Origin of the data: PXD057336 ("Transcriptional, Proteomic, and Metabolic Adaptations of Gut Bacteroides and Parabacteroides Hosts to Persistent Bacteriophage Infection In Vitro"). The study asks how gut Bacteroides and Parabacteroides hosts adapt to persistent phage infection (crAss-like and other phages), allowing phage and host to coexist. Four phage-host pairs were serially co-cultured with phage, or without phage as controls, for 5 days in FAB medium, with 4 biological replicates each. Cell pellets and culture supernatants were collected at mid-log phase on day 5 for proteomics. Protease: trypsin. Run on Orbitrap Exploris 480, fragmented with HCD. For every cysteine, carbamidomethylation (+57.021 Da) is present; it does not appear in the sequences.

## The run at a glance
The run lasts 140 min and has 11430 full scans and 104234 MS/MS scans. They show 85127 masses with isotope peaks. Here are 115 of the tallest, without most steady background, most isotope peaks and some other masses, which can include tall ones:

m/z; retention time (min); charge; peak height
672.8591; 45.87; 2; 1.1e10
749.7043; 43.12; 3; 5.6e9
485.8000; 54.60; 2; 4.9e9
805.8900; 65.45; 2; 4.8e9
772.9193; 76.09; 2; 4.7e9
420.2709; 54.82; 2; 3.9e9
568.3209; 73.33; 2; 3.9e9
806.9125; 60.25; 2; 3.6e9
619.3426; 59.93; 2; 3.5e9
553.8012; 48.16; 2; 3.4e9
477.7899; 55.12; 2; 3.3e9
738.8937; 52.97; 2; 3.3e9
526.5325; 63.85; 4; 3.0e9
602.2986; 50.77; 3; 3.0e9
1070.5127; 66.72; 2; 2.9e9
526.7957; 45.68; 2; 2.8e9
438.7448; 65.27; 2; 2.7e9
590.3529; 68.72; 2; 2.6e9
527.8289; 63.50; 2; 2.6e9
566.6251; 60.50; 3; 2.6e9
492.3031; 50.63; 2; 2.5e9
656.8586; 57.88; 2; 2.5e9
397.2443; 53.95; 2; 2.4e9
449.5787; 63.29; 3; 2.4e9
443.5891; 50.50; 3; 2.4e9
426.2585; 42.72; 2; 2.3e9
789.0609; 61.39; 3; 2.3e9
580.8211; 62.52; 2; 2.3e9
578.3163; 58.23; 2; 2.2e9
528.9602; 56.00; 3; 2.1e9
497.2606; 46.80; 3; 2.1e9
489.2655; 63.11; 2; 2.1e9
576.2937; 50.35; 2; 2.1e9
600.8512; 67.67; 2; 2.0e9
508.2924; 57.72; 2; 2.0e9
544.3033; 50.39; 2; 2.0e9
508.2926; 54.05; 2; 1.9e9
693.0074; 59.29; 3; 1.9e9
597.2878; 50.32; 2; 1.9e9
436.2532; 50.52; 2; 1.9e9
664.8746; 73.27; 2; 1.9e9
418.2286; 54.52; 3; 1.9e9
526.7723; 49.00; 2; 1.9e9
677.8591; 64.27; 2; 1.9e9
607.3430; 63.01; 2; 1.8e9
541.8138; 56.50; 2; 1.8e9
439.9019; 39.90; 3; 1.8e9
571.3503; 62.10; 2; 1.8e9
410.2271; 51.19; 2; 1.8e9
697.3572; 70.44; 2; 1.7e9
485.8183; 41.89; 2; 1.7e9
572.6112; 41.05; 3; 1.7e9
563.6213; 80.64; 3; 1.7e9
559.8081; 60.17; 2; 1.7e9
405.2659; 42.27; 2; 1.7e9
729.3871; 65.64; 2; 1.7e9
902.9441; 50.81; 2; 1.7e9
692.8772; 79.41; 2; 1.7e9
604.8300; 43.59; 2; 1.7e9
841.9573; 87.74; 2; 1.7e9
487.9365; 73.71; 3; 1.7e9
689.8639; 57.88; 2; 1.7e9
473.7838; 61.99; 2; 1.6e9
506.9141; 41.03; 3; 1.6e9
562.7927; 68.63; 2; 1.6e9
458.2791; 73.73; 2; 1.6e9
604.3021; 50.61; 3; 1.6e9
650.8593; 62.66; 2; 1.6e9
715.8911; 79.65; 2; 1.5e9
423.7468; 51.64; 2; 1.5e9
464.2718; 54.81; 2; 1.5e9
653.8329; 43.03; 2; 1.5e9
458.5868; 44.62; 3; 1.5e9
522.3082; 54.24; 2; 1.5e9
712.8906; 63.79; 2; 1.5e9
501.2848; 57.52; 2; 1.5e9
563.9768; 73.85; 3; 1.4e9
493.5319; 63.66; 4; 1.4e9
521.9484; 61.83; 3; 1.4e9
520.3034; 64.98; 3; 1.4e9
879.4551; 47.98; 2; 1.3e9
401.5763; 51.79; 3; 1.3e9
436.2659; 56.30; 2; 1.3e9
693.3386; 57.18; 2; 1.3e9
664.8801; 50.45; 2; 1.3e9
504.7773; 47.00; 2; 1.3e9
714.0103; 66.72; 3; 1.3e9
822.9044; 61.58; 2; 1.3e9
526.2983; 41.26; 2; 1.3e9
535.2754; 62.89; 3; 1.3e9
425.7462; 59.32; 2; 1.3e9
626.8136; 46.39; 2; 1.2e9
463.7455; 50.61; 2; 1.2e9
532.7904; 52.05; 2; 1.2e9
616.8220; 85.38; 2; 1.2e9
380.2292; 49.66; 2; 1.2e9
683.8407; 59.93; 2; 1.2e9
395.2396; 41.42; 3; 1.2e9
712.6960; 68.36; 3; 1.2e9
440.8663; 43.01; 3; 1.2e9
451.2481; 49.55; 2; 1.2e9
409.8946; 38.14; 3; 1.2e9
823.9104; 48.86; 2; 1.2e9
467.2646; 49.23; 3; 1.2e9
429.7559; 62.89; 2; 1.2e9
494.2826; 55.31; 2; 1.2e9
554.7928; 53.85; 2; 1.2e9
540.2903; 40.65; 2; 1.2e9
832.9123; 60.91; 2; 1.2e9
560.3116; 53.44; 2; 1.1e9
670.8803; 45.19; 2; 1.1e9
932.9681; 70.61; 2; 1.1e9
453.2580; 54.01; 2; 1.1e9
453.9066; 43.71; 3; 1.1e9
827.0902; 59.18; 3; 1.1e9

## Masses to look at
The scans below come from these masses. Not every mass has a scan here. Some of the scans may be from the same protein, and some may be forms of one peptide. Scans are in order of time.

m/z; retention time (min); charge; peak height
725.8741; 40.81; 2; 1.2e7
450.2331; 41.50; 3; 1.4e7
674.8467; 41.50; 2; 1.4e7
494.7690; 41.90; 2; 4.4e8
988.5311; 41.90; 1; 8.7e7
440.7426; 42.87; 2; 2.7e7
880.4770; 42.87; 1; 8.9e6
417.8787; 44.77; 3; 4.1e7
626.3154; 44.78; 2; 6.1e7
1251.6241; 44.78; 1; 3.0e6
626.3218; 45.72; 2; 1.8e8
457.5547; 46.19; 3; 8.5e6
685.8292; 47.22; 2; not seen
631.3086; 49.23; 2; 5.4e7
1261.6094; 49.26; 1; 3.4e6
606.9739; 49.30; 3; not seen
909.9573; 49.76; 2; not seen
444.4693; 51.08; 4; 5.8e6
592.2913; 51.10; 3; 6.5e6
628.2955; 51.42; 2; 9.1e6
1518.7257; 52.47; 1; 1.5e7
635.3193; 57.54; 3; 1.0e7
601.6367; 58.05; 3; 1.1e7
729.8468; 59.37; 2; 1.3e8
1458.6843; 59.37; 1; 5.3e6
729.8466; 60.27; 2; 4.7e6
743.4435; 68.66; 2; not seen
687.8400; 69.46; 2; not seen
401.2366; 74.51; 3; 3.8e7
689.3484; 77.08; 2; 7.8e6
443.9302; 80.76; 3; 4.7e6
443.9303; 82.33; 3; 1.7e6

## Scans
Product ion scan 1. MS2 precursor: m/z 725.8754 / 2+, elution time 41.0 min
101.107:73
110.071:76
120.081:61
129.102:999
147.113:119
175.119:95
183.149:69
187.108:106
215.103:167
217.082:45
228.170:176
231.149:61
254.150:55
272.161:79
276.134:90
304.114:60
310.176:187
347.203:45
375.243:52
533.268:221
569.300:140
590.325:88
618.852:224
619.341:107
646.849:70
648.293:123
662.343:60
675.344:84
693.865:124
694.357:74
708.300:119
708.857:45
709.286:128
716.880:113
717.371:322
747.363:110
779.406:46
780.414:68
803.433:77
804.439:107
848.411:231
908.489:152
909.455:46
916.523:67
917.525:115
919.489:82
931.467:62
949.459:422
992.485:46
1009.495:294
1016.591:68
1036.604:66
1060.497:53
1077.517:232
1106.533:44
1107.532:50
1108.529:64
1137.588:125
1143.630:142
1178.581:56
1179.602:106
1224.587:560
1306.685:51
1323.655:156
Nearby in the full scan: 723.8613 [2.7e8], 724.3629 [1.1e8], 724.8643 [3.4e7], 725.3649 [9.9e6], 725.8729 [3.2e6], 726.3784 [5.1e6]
Fragment annotation:
  147.113 y1 +K
  779.406 y6
  1009.495 y8 +TE
  1137.588 y9 +K
  569.300 y9++
  215.103 b2 +DV
  1077.517 b9
  129.102 y1-H2O
  187.108 a2
  716.880 precursor-H2O++
  717.371 precursor-NH3++
  101.107 immonium K
  120.081 immonium F
Peptide: DVVKTEEEFRAK, probability 90%
Protein: Trigger factor (tig, A0A414ZV32, Bacteroides intestinalis)
Likely also present: KVFQTTVDGETAR [z=2] - y1 175.119, b2 228.170, y3 347.203, y5 533.268, y6 648.293, y7 747.363, y8 848.411, b8 919.489, y9 949.459, y11 1224.587, y12 1323.655

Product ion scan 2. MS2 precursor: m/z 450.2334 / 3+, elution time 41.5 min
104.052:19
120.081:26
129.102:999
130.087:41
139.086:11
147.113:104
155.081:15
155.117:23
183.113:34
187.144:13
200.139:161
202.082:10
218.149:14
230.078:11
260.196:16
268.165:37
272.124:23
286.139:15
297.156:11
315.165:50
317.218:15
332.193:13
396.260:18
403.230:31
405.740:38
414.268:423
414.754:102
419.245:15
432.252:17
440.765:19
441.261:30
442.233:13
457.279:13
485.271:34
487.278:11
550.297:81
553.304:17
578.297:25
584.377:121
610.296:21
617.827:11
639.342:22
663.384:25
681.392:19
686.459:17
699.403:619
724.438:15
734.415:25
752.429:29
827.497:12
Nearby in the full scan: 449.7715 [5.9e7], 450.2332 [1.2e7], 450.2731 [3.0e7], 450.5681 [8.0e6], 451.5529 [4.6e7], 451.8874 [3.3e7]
Fragment annotation:
  147.113 y1 +K
  218.149 y2 +A
  332.193 y3 +N
  403.230 y4 +A
  550.297 y5 +F
  663.384 y6 +I
  734.415 y7 +A
  617.827 y11++
  230.078 b2 +ND
  129.102 y1-H2O
  130.087 y1-NH3
  315.165 y3-NH3
  487.278 y9-NH3++
  202.082 a2
  120.081 immonium F
Peptide: NDEQKAIFANAK, probability 90%
Protein: Trigger factor (tig, A0A414ZV32, Bacteroides intestinalis)
Likely also present: AKDGIPGLK [z=2] - b2 200.139, y2 260.196, y3 317.218, y4 414.268, b5 485.271, y6 584.377, b7 639.342, y7 699.403, b8 752.429, y8 827.497

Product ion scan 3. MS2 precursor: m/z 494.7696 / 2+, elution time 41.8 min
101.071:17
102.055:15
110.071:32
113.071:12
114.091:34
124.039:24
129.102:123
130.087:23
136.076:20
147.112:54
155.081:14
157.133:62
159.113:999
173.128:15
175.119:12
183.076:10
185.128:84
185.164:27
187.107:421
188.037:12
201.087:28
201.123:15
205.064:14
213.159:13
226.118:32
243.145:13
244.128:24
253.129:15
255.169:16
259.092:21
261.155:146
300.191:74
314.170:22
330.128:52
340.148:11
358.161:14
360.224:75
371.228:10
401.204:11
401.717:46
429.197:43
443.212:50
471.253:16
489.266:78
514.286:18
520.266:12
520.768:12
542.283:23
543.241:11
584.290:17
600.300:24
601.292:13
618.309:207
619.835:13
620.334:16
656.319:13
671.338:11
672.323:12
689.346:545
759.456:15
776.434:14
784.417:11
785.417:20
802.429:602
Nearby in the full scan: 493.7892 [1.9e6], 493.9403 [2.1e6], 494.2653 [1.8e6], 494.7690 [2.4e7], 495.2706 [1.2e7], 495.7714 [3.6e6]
Fragment annotation:
  147.112 y1 +K
  261.155 y2 +N
  360.224 y3 +V
  489.266 y4 +E
  618.309 y5 +E
  689.346 y6 +A
  802.429 y7 +I
  401.717 y7++
  187.107 b2 +SV
  300.191 b3 +I
  371.228 b4 +A
  129.102 y1-H2O
  130.087 y1-NH3
  243.145 y2-H2O
  244.128 y2-NH3
  471.253 y4-H2O
  600.300 y5-H2O
  671.338 y6-H2O
  672.323 y6-NH3
  784.417 y7-H2O
  159.113 a2
  157.133 int IA-CO
  183.076 int AE-H2O
  185.128 int IA
  185.164 int VI-CO
  201.087 int AE
  213.159 int VI
  259.092 int EE
  314.170 int IAE
  330.128 int AEE
  340.148 int EEV-H2O
  358.161 int EEV
  429.197 int AEEV
  443.212 int IAEE
  102.055 immonium E
Peptide: SVIAEEVNK, probability 99%
Protein: Trigger factor (tig, A0A414ZV32, Bacteroides intestinalis)

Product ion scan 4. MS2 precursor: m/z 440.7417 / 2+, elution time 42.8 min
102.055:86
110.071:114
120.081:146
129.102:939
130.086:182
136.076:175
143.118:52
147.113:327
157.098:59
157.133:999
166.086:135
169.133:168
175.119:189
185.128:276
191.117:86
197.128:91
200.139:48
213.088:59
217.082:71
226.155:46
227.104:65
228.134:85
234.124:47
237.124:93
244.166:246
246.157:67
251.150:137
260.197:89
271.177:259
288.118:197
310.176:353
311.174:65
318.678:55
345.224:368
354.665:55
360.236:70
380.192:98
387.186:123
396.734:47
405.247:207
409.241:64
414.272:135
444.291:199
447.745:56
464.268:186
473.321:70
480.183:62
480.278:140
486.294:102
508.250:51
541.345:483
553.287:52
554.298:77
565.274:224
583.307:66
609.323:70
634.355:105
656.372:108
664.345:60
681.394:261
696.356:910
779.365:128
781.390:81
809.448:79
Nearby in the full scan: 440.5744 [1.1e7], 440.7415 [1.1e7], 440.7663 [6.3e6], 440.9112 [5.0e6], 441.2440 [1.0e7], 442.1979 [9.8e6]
Fragment annotation:
  147.113 y1 +K
  310.176 y2 +Y
  409.241 y3 +V
  480.278 y4 +A
  609.323 y5 +E
  696.356 y6 +S
  185.128 b2 +AL
  129.102 y1-H2O
  130.086 y1-NH3
  157.133 a2
  244.166 a3
  288.118 int SEA
  387.186 int SEAV
  102.055 immonium E
  136.076 immonium Y
Peptide: ALSEAVYK, probability 99%
Protein: Trigger factor (tig, A0A414ZV32, Bacteroides intestinalis)

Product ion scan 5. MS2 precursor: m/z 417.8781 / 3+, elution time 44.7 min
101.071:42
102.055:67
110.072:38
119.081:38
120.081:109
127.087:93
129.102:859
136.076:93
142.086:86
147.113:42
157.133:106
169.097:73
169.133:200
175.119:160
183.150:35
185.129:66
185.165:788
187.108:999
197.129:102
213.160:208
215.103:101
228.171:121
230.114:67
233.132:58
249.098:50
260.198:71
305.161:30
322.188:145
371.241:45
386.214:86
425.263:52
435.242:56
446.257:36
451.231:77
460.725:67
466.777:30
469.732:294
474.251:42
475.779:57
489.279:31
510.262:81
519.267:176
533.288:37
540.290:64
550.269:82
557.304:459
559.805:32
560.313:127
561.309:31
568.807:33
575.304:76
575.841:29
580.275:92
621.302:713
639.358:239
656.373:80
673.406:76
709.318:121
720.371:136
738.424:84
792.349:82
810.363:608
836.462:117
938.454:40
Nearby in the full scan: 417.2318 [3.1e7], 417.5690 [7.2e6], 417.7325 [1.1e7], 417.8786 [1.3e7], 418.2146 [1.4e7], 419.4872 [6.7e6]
Against scan 1, this peptide measures about 199.12 Da lighter. The peaks in common include scan 1's b2. Moved by the same mass, divided by the ion's charge: that scan's y6 to 580.275 (y4 here), y8 to 810.363 (y6 here), y9 to 938.454 (y7 here), y9++ to 469.732 (y7++ here).
Fragment annotation:
  175.119 y1 +R
  322.188 y2 +F
  451.231 y3 +E
  580.275 y4 +E
  709.318 y5 +E
  810.363 y6 +T
  938.454 y7 +K
  469.732 y7++
  519.267 y8++ +V
  568.807 y9++ +V
  215.103 b2 +DV
  305.161 y2-NH3
  792.349 y6-H2O
  460.725 y7-H2O++
  510.262 y8-H2O++
  187.108 a2
  102.055 immonium E
  120.081 immonium F
Peptide: DVVKTEEEFR, probability 99%
Protein: Trigger factor (tig, A0A414ZV32, Bacteroides intestinalis)
Likely also present: LVADM(+15.99)IR [z=2] - b2 213.160, y3 435.242, y4 550.269, y5 621.302, y6 720.371

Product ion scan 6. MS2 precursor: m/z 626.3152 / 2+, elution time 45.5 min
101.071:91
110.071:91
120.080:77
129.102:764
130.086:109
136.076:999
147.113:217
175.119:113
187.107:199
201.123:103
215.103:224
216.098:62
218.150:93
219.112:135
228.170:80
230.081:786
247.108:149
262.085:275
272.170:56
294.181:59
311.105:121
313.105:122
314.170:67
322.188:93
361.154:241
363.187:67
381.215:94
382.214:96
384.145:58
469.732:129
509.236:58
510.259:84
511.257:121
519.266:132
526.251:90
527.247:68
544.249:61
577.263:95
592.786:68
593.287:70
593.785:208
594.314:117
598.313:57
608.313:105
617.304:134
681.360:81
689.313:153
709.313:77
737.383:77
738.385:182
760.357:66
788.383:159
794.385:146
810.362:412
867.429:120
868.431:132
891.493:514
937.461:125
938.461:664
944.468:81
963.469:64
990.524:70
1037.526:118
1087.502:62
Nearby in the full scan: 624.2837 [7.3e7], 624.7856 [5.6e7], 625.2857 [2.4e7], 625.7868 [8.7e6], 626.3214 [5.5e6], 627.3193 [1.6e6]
The same neutral mass as scan 5, in a different charge state. Recurring here: that scan's b2, y1, y2, y5, y6, y7, y7++ and y8++.
Fragment annotation:
  175.119 y1 +R
  322.188 y2 +F
  709.313 y5 +EEE
  810.362 y6 +T
  938.461 y7 +K
  469.732 y7++
  1037.526 y8 +V
  519.266 y8++
  215.103 b2 +DV
  314.170 b3 +V
  510.259 y8-H2O++
  187.107 a2
  617.304 precursor-H2O++
  120.080 immonium F
Peptide: DVVKTEEEFR, probability 99%
Protein: Trigger factor (tig, A0A414ZV32, Bacteroides intestinalis)
Likely also present: YKKPTDGAAGVVYYTDK [z=3] - y1 147.113, y3 363.187, y4 526.251, y5 689.313, y6 788.383, y8 944.468

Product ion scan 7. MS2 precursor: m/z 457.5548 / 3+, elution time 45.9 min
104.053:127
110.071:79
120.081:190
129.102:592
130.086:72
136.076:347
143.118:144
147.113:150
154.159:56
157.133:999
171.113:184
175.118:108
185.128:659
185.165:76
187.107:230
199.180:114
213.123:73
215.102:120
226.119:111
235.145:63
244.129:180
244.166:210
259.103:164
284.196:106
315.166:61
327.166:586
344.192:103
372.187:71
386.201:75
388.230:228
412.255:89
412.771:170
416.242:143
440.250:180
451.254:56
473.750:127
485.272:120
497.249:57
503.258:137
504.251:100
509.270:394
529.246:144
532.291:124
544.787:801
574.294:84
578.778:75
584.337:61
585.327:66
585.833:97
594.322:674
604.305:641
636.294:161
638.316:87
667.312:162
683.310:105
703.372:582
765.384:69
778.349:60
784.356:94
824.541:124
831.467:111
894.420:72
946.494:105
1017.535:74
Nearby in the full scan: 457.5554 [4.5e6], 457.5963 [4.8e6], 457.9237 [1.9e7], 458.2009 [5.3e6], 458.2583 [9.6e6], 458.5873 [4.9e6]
Fragment annotation:
  147.113 y1 +K
  765.384 y6
  894.420 y7 +E
  529.246 y8++ +Y
  578.778 y9++ +V
  636.294 y10++ +D
  215.102 b2 +VD
  129.102 y1-H2O
  130.086 y1-NH3
  504.251 y4-H2O
  497.249 y8-CH4SO++
  187.107 a2
  104.053 immonium M
  136.076 immonium Y
Peptide: VDVYEDKDM(+15.99)LK, probability 90%
Protein: Trigger factor (tig, A0A414ZV32, Bacteroides intestinalis)
Likely also present: ALVAADKVTDAAAR [z=3] - y1 175.118, b2 185.128, b3 284.196, y4 388.230, y5 503.258, y6 604.305, y7 703.372, y8 831.467, y9 946.494, y10 1017.535

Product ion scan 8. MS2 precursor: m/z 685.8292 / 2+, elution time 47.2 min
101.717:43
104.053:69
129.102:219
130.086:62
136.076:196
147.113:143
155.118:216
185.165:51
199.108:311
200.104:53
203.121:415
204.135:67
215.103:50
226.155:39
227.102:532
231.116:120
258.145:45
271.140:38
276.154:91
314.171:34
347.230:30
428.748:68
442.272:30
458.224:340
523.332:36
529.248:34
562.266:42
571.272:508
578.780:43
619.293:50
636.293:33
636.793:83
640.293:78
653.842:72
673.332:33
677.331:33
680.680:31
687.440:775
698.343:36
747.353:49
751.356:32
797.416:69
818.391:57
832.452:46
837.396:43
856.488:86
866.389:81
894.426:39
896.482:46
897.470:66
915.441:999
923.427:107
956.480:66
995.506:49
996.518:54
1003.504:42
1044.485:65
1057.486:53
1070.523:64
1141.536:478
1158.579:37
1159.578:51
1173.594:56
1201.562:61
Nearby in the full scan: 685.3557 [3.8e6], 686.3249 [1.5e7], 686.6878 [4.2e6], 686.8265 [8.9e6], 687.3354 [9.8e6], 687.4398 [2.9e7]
Same neutral mass as scan 7, at another charge. Recurring here: that scan's b2, y1, y7, y8++, y9++ and y10++.
Fragment annotation:
  147.113 y1 +K
  894.426 y7
  1057.486 y8 +Y
  529.248 y8++
  578.780 y9++ +V
  636.293 y10++ +D
  215.103 b2 +VD
  314.171 b3 +V
  129.102 y1-H2O
  130.086 y1-NH3
  104.053 immonium M
  136.076 immonium Y
Peptide: VDVYEDKDM(+15.99)LK, probability 90%
Protein: Trigger factor (tig, A0A414ZV32, Bacteroides intestinalis)
Likely also present: KPTDGAAGVVYYTDKNVAGK [z=3] - y2 204.135, b2 226.155, b8 698.343, b9 797.416, y8 832.452, b10 896.482, y10 1158.579

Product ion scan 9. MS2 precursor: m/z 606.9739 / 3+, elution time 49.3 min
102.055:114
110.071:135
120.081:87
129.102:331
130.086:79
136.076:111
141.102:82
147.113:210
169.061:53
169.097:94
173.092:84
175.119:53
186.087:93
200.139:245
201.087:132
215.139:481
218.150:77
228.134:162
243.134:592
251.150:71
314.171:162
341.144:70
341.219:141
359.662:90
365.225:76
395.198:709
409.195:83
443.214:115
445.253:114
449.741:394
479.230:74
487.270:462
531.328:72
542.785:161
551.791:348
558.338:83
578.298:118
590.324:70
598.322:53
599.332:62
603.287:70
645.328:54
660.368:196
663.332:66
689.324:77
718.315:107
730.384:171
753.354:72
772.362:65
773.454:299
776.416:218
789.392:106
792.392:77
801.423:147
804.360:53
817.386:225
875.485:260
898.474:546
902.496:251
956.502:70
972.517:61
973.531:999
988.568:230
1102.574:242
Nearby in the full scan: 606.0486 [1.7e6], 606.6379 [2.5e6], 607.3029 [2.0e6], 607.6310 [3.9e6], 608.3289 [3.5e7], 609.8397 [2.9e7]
Fragment annotation:
  147.113 y1 +K
  218.150 y2 +A
  479.230 y4 +NM(+15.99)
  578.298 y5 +V
  792.392 y7 +DV
  186.087 b2 +AN
  898.474 b8
  449.741 b8++
  129.102 y1-H2O
  130.086 y1-NH3
  200.139 y2-H2O
  169.061 b2-NH3
  102.055 immonium E
Peptide: ANDIKVEQEDVVNM(+15.99)AK, probability 90%
Protein: Trigger factor (tig, A0A414ZV32, Bacteroides intestinalis)

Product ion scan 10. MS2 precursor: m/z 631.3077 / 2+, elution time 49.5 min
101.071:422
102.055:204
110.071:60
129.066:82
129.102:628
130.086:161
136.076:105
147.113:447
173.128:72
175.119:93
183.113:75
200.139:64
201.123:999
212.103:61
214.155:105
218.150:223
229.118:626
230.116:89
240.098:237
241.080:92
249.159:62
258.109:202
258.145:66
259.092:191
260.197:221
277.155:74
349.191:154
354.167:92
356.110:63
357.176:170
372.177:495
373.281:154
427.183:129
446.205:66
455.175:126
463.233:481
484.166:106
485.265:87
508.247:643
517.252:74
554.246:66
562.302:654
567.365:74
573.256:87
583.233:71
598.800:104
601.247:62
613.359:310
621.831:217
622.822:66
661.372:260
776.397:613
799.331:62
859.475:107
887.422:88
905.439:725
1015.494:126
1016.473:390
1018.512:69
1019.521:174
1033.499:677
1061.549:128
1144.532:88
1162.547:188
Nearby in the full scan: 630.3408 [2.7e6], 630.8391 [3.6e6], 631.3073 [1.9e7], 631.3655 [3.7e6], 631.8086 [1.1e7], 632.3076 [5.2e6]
Fragment annotation:
  147.113 y1 +K
  218.150 y2 +A
  349.191 y3 +M
  463.233 y4 +N
  562.302 y5 +V
  661.372 y6 +V
  776.397 y7 +D
  905.439 y8 +E
  1033.499 y9 +Q
  517.252 y9++
  1162.547 y10 +E
  229.118 b2 +VE
  357.176 b3 +Q
  601.247 b5 +ED
  129.102 y1-H2O
  130.086 y1-NH3
  200.139 y2-H2O
  446.205 y4-NH3
  887.422 y8-H2O
  1015.494 y9-H2O
  1016.473 y9-NH3
  508.247 y9-H2O++
  1144.532 y10-H2O
  573.256 y10-NH3++
  583.233 b5-H2O
  201.123 a2
  230.116 int EQ-CO
  240.098 int EQ-H2O
  258.109 int EQ
  101.071 immonium Q
  102.055 immonium E
Peptide: VEQEDVVNMAK, probability 99%
Protein: Trigger factor (tig, A0A414ZV32, Bacteroides intestinalis)

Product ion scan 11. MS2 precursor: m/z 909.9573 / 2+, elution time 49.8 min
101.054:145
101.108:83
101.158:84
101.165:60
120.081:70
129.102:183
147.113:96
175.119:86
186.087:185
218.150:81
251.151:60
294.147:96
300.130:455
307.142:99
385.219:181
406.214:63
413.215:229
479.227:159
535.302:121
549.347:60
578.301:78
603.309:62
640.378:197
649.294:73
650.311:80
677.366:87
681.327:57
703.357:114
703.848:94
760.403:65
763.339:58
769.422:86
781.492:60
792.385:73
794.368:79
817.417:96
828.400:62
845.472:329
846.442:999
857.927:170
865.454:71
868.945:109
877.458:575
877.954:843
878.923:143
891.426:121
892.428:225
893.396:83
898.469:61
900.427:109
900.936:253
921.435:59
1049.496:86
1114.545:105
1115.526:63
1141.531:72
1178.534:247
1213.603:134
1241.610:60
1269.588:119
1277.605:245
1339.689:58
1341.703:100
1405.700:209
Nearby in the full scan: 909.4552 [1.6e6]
The same neutral mass as scan 9, in a different charge state and at about the same time. Shared peaks include that scan's b2, b8, y1, y2, y4, y5 and y7.
Fragment annotation:
  147.113 y1 +K
  218.150 y2 +A
  479.227 y4 +NM(+15.99)
  578.301 y5 +V
  677.366 y6 +V
  792.385 y7 +D
  921.435 y8 +E
  1049.496 y9 +Q
  1178.534 y10 +E
  1277.605 y11 +V
  1405.700 y12 +K
  703.357 y12++
  817.417 y14++ +DI
  186.087 b2 +AN
  898.469 b8
  1241.610 b11 +EDV
  129.102 y1-H2O
  1114.545 y10-CH4SO
  1341.703 y12-CH4SO
  1213.603 a11
  877.954 precursor-CH4SO++
  900.936 precursor-H2O++
  101.108 immonium K
Peptide: ANDIKVEQEDVVNM(+15.99)AK, probability 90%
Protein: Trigger factor (tig, A0A414ZV32, Bacteroides intestinalis)

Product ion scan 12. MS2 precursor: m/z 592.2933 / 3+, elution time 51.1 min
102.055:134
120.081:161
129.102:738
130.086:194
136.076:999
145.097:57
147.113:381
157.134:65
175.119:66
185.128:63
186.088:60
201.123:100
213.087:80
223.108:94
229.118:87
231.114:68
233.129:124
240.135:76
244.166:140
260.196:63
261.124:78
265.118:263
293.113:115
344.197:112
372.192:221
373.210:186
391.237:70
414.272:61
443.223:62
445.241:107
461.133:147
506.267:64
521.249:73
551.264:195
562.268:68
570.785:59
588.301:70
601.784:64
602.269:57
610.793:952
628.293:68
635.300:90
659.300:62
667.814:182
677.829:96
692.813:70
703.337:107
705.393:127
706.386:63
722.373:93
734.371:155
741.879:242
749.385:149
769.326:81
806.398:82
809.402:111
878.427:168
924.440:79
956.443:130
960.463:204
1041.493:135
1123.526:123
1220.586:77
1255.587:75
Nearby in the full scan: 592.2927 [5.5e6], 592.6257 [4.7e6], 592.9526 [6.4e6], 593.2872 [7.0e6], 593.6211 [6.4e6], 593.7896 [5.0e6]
Fragment annotation:
  147.113 y1 +K
  260.196 y2 +L
  391.237 y3 +M
  506.267 y4 +D
  749.385 y6 +DK
  878.427 y7 +E
  1041.493 y8 +Y
  521.249 y8++
  570.785 y9++ +V
  1255.587 y10 +D
  628.293 y10++
  677.829 y11++ +V
  741.879 y12++ +K
  806.398 y13++ +E
  293.113 b2 +YE
  635.300 b5 +KVD
  734.371 b6 +V
  692.813 b11++
  129.102 y1-H2O
  130.086 y1-NH3
  1123.526 y9-NH3
  562.268 y9-NH3++
  265.118 a2
  102.055 immonium E
  136.076 immonium Y
Peptide: YEKVDVYEDKDMLK, probability 99%
Protein: Trigger factor (tig, A0A414ZV32, Bacteroides intestinalis)

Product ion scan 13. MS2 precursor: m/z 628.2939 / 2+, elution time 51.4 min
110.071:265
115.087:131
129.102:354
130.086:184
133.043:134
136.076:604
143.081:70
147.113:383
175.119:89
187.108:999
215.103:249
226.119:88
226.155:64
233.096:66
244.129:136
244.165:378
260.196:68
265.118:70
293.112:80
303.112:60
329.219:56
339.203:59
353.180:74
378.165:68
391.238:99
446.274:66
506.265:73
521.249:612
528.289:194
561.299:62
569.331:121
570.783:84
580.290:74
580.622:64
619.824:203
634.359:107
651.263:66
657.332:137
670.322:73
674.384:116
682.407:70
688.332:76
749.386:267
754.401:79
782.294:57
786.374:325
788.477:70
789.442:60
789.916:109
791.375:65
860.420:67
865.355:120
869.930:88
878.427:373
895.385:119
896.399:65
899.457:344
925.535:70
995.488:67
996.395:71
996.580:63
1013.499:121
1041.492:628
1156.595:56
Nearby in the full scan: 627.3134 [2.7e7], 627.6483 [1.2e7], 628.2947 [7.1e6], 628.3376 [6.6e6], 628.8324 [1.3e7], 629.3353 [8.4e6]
Compared with scan 12, the neutral mass is about 519.28 Da lighter. Recurring here: scan 12's y2, y3, y4, y6, y7, y8, y8++ and y9++.
Fragment annotation:
  147.113 y1 +K
  260.196 y2 +L
  391.238 y3 +M
  506.265 y4 +D
  634.359 y5 +K
  749.386 y6 +D
  878.427 y7 +E
  1041.492 y8 +Y
  521.249 y8++
  570.783 y9++ +V
  215.103 b2 +DV
  378.165 b3 +Y
  865.355 b7
  996.395 b8 +M
  129.102 y1-H2O
  130.086 y1-NH3
  860.420 y7-H2O
  187.108 a2
  244.129 int DK
  265.118 int YE-CO
  293.112 int YE
  136.076 immonium Y
Peptide: DVYEDKDMLK, probability 99%
Protein: Trigger factor (tig, A0A414ZV32, Bacteroides intestinalis)

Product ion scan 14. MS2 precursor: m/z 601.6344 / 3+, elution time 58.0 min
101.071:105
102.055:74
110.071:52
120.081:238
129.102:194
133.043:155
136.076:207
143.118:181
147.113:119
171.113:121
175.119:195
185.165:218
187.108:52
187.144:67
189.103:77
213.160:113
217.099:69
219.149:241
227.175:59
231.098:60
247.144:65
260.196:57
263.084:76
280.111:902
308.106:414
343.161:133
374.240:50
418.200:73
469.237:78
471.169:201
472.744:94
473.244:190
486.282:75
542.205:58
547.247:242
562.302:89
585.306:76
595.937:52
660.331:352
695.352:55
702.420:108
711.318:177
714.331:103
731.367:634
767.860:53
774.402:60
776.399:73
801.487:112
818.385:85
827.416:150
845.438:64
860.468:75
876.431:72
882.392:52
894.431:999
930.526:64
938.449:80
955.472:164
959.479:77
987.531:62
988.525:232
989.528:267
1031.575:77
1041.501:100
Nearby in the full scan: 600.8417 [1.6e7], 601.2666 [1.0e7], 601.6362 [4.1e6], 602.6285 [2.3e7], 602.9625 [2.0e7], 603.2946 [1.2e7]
Compared with scan 10, the neutral mass is about 541.28 Da heavier. Shared peaks include scan 10's y1, y5 and y7.
Fragment annotation:
  147.113 y1 +K
  562.302 y5
  776.399 y7 +DV
  695.352 y12++
  129.102 y1-H2O
  101.071 immonium Q
  102.055 immonium E
Peptide: ANDIKVEQEDVVNMAK, probability 90%
Protein: Trigger factor (tig, A0A414ZV32, Bacteroides intestinalis)
Likely also present: CFYALEQDR [z=2] - y1 175.119, b2 308.106, b3 471.169, b4 542.205, y4 547.247, y5 660.331, y6 731.367, y7 894.431, y8 1041.501

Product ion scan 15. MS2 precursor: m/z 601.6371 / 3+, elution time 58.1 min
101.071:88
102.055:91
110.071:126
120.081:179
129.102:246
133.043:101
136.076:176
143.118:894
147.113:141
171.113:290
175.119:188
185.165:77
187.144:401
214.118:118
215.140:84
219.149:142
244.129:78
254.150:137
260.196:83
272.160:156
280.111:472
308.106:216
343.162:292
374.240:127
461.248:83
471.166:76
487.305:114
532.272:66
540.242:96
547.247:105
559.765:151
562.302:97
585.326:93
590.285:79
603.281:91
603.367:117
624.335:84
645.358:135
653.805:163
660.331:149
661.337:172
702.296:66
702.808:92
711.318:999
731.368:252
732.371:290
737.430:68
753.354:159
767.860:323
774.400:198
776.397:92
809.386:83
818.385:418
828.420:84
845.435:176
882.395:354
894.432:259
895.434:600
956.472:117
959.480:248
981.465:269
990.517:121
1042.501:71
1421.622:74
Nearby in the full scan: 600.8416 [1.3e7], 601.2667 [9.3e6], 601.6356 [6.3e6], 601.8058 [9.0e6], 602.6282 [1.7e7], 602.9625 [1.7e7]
Same precursor as scan 14 and at about the same time. Shared peaks include scan 14's y1, y5 and y7.
Fragment annotation:
  147.113 y1 +K
  562.302 y5
  776.397 y7 +DV
  129.102 y1-H2O
  624.335 b6-NH3
  101.071 immonium Q
  102.055 immonium E
Peptide: ANDIKVEQEDVVNMAK, probability 60%
Protein: Trigger factor (tig, A0A414ZV32, Bacteroides intestinalis), if the peptide is right
Likely also present: SGVNAELDELR [z=2] - y1 175.119, b3 244.129, y4 532.272, y5 645.358, y6 774.400, y7 845.435, y8 959.480

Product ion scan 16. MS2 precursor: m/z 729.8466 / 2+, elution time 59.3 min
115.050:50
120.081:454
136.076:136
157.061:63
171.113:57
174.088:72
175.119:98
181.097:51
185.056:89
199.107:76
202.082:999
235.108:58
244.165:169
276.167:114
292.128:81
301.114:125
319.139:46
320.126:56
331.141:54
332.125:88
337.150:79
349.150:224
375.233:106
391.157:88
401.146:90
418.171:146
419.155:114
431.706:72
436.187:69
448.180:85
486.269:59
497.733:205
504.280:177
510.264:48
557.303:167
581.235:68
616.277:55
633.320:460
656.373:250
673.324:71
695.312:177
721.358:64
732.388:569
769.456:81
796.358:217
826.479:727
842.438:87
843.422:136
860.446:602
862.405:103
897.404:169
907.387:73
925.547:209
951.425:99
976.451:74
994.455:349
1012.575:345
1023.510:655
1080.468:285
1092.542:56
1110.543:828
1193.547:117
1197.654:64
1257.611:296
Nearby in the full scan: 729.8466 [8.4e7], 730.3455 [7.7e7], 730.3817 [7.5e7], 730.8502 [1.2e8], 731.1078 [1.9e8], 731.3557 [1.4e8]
Fragment annotation:
  175.119 y1 +R
  276.167 y2 +T
  375.233 y3 +V
  504.280 y4 +E
  633.320 y5 +E
  732.388 y6 +V
  860.446 y7 +Q
  1023.510 y8 +Y
  1110.543 y9 +S
  1257.611 y10 +F
  202.082 b2 +SN
  349.150 b3 +F
  436.187 b4 +S
  486.269 y4-H2O
  842.438 y7-H2O
  843.422 y7-NH3
  185.056 b2-NH3
  331.141 b3-H2O
  332.125 b3-NH3
  418.171 b4-H2O
  419.155 b4-NH3
  581.235 b5-H2O
  174.088 a2
  235.108 int FS
  292.128 int YQ
  120.081 immonium F
  136.076 immonium Y
Peptide: SNFSYQVEEVTR, probability 99%
Protein: Trigger factor (tig, A0A414ZV32, Bacteroides intestinalis)
Likely also present: LASTHYYDELPTTGNEYGR [z=3] - b5 510.264, y6 695.312, y7 796.358, y8 897.404, b8 951.425, y9 994.455, b9 1080.468, b10 1193.547

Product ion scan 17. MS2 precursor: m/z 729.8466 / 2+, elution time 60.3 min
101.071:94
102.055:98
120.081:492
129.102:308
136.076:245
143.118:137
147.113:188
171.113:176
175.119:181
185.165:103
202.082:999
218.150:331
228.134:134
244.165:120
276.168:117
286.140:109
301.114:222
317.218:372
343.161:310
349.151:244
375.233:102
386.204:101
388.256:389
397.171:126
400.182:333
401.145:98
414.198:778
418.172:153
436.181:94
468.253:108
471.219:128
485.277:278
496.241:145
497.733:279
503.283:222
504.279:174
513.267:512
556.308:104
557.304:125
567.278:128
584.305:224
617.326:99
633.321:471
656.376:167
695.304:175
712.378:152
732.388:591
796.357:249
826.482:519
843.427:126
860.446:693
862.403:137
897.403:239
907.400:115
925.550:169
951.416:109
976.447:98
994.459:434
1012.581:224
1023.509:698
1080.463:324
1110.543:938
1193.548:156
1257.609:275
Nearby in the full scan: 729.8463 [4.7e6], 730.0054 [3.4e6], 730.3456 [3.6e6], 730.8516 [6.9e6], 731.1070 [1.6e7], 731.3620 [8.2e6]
Same precursor as scan 16. Recurring here: that scan's y3, y4, y5, y6, y7, y8, y9 and y10.
Fragment annotation:
  175.119 y1 +R
  276.168 y2 +T
  375.233 y3 +V
  504.279 y4 +E
  633.321 y5 +E
  732.388 y6 +V
  860.446 y7 +Q
  1023.509 y8 +Y
  1110.543 y9 +S
  1257.609 y10 +F
  202.082 b2 +SN
  349.151 b3 +F
  436.181 b4 +S
  843.427 y7-NH3
  418.172 b4-H2O
  101.071 immonium Q
  102.055 immonium E
  120.081 immonium F
  136.076 immonium Y
Peptide: SNFSYQVEEVTR, probability 99%
Protein: Trigger factor (tig, A0A414ZV32, Bacteroides intestinalis)
Likely also present: LASTHYYDELPTTGNEYGR [z=3] - y7 796.357, y8 897.403, b8 951.416, y9 994.459, b9 1080.463, b10 1193.548

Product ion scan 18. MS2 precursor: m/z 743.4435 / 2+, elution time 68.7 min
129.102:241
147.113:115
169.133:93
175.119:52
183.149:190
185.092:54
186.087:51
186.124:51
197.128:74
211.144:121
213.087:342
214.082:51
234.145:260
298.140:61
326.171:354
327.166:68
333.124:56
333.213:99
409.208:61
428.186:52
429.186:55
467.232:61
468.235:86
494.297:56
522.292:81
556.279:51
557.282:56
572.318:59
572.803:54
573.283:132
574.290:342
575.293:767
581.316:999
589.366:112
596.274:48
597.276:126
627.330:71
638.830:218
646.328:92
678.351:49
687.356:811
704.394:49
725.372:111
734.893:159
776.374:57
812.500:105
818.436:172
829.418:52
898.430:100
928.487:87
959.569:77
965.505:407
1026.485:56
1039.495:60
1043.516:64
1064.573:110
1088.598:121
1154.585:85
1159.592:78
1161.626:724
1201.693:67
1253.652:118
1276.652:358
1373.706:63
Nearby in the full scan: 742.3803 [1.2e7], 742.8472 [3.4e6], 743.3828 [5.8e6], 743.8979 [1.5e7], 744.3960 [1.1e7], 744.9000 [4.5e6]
Fragment annotation:
  175.119 y1 +R
  812.500 y7
  959.569 y8 +F
  1088.598 y9 +E
  1201.693 y10 +L
  129.102 a2
Peptide: VGKLEFPDALLKR, probability 90%
Protein: Trigger factor (tig, A0A414ZV32, Bacteroides intestinalis)

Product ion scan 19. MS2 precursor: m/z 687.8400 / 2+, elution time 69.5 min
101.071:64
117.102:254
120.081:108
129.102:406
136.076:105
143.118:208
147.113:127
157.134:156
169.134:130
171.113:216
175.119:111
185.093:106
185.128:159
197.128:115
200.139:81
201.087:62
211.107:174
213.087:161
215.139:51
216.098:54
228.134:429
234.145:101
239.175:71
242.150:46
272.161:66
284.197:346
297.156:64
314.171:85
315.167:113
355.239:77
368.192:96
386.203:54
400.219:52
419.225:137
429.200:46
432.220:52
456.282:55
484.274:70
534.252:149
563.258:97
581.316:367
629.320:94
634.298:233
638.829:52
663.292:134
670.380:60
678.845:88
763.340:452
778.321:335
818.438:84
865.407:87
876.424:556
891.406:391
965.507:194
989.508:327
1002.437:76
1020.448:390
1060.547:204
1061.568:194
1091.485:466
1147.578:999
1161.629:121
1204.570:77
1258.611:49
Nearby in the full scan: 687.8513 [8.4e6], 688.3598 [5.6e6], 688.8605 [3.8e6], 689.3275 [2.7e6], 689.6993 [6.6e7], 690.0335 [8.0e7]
Fragment annotation:
  147.113 y1 +K
  419.225 y4 +GNT
  534.252 y5 +N(+0.98)
  663.292 y6 +E
  778.321 y7 +D
  891.406 y8 +L
  1020.448 y9 +E
  1091.485 y10 +A
  1204.570 y11 +L
  171.113 b2 +GL
  284.197 b3 +L
  484.274 b5 +AE
  129.102 y1-H2O
  1002.437 y9-H2O
  143.118 a2
  456.282 a5
  314.171 int LAE
  429.200 int AELD
Peptide: GLLAELDEN(+0.98)GNTK, probability 99%
Protein: Trigger factor (tig, A0A414ZV32, Bacteroides intestinalis)

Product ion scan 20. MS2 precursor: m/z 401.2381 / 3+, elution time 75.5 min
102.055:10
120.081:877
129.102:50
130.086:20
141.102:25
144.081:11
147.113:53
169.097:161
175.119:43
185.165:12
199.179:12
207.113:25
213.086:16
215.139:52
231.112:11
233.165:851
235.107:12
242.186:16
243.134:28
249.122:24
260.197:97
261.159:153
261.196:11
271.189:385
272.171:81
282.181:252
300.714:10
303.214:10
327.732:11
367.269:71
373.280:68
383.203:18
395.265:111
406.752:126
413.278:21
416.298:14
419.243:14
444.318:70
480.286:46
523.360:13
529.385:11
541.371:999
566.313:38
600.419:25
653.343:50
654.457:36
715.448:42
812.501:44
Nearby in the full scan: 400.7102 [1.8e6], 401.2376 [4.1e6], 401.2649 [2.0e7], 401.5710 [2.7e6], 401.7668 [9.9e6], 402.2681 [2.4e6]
Fragment annotation:
  175.119 y1 +R
  303.214 y2 +K
  416.298 y3 +L
  529.385 y4 +L
  600.419 y5 +A
  300.714 y5++
  715.448 y6 +D
  812.501 y7 +P
  406.752 y7++
  480.286 y8++ +F
  243.134 b2 +LE
  215.139 a2
  102.055 immonium E
  120.081 immonium F
Peptide: LEFPDALLKR, probability 99%
Protein: Trigger factor (tig, A0A414ZV32, Bacteroides intestinalis)

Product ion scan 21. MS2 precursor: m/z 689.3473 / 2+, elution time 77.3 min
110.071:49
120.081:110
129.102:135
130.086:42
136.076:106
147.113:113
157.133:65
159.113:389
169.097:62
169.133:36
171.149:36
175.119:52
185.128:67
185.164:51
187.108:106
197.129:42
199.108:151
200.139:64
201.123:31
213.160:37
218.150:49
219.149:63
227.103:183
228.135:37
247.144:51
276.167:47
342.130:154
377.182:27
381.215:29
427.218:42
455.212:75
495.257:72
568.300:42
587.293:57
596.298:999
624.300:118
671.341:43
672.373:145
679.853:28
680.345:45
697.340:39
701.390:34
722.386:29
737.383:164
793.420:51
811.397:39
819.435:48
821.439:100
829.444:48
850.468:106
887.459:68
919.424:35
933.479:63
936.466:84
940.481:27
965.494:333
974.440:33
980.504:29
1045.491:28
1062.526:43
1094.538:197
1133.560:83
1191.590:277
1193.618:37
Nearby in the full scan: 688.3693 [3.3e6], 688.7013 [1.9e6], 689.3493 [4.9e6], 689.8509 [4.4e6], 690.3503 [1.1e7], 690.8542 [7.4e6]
Fragment annotation:
  147.113 y1 +K
  218.150 y2 +A
  381.215 y3 +Y
  495.257 y4 +N
  624.300 y5 +E
  737.383 y6 +L
  850.468 y7 +L
  965.494 y8 +D
  1094.538 y9 +E
  1191.590 y10 +P
  596.298 y10++
  187.108 b2 +SV
  129.102 y1-H2O
  130.086 y1-NH3
  200.139 y2-H2O
  201.123 y2-NH3
  587.293 y10-H2O++
  169.097 b2-H2O
  159.113 a2
  680.345 precursor-H2O++
  169.133 int VP-CO
  197.129 int VP
  199.108 int PE-CO
  227.103 int PE
  342.130 int PED
  455.212 int PEDL
  568.300 int PEDLL
  697.340 int PEDLLE
  136.076 immonium Y
Peptide: SVPEDLLENYAK, probability 99%
Protein: Trigger factor (tig, A0A414ZV32, Bacteroides intestinalis)

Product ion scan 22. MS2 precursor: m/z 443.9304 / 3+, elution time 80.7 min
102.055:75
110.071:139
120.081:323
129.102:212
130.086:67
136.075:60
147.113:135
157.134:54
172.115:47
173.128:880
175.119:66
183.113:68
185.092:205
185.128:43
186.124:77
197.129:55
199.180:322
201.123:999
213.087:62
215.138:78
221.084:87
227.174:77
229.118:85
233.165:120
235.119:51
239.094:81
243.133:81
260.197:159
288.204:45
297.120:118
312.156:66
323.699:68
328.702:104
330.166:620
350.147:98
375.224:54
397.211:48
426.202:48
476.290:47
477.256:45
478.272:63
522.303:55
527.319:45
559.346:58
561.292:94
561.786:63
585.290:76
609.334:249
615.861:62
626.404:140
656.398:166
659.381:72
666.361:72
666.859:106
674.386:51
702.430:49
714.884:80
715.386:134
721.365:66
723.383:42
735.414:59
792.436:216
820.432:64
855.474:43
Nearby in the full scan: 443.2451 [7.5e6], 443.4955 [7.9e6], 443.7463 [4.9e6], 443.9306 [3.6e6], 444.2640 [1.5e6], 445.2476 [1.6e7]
Fragment annotation:
  147.113 y1 +K
  260.197 y2 +L
  559.346 y5 +DAL
  656.398 y6 +P
  328.702 y6++
  615.861 y11++
  527.319 b5
  674.386 b6 +F
  130.086 y1-NH3
  129.102 a2
  102.055 immonium E
  120.081 immonium F
Peptide: VGKLEFPDALLK, probability 99%
Protein: Trigger factor (tig, A0A414ZV32, Bacteroides intestinalis)

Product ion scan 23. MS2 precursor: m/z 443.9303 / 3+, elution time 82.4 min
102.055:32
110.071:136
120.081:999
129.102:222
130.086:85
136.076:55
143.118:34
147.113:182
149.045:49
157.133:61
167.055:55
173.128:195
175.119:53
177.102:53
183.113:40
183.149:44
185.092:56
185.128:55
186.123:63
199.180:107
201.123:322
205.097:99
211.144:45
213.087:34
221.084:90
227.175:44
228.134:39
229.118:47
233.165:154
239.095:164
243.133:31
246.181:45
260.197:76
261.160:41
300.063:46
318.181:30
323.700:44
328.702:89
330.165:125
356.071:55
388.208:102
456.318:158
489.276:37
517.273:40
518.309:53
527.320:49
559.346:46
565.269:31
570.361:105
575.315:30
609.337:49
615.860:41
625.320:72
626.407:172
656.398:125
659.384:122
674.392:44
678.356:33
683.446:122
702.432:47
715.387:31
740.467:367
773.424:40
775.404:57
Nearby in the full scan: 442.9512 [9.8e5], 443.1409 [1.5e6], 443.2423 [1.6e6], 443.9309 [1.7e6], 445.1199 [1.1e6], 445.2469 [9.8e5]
Same precursor as scan 22, but 2 min later. Recurring here: scan 22's b5, b6, y1, y2, y5, y6, y6++ and y11++.
Fragment annotation:
  147.113 y1 +K
  260.197 y2 +L
  559.346 y5 +DAL
  656.398 y6 +P
  328.702 y6++
  615.860 y11++
  527.320 b5
  674.392 b6 +F
  130.086 y1-NH3
  129.102 a2
  102.055 immonium E
  120.081 immonium F
Peptide: VGKLEFPDALLK, probability 99%
Protein: Trigger factor (tig, A0A414ZV32, Bacteroides intestinalis)

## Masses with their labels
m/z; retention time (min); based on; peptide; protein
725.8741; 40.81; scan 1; DVVKTEEEFRAK; tig
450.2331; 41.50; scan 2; NDEQKAIFANAK; tig
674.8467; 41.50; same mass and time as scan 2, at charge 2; NDEQKAIFANAK; tig
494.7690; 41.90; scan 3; SVIAEEVNK; tig
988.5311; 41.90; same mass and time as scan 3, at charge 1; SVIAEEVNK; tig
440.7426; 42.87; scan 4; ALSEAVYK; tig
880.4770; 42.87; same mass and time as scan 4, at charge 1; ALSEAVYK; tig
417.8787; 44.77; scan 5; DVVKTEEEFR; tig
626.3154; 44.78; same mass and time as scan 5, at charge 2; DVVKTEEEFR; tig
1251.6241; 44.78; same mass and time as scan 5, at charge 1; DVVKTEEEFR; tig
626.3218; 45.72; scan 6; DVVKTEEEFR; tig
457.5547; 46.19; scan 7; VDVYEDKDM(+15.99)LK; tig
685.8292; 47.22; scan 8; VDVYEDKDM(+15.99)LK; tig
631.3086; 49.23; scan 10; VEQEDVVNMAK; tig
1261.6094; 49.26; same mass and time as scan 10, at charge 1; VEQEDVVNMAK; tig
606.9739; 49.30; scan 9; ANDIKVEQEDVVNM(+15.99)AK; tig
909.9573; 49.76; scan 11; ANDIKVEQEDVVNM(+15.99)AK; tig
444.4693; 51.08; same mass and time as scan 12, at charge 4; YEKVDVYEDKDMLK; tig
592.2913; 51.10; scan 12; YEKVDVYEDKDMLK; tig
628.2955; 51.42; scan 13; DVYEDKDMLK; tig
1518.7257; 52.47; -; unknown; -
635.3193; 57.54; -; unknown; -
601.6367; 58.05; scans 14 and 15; ANDIKVEQEDVVNMAK; tig
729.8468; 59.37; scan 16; SNFSYQVEEVTR; tig
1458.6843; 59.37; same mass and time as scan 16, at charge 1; SNFSYQVEEVTR; tig
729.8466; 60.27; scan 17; SNFSYQVEEVTR; tig
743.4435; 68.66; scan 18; VGKLEFPDALLKR; tig
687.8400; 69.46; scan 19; GLLAELDEN(+0.98)GNTK; tig
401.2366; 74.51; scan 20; LEFPDALLKR; tig
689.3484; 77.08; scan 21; SVPEDLLENYAK; tig
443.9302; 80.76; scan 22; VGKLEFPDALLK; tig
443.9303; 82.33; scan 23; VGKLEFPDALLK; tig

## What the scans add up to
- Scans 1, 2, 3, 4, 5, 6, 7, 8, 9, 10, 11, 12, 13, 14, 16, 17, 18, 19, 20, 21, 22 and 23: 16 peptides of Trigger factor (tig, A0A414ZV32, Bacteroides intestinalis). These scans cover residues 61-77, 156-182, 200-211, 247-258, 276-287, 316-328, 365-380 and 394-405 of its 451 residues. Scan 15 may belong here too.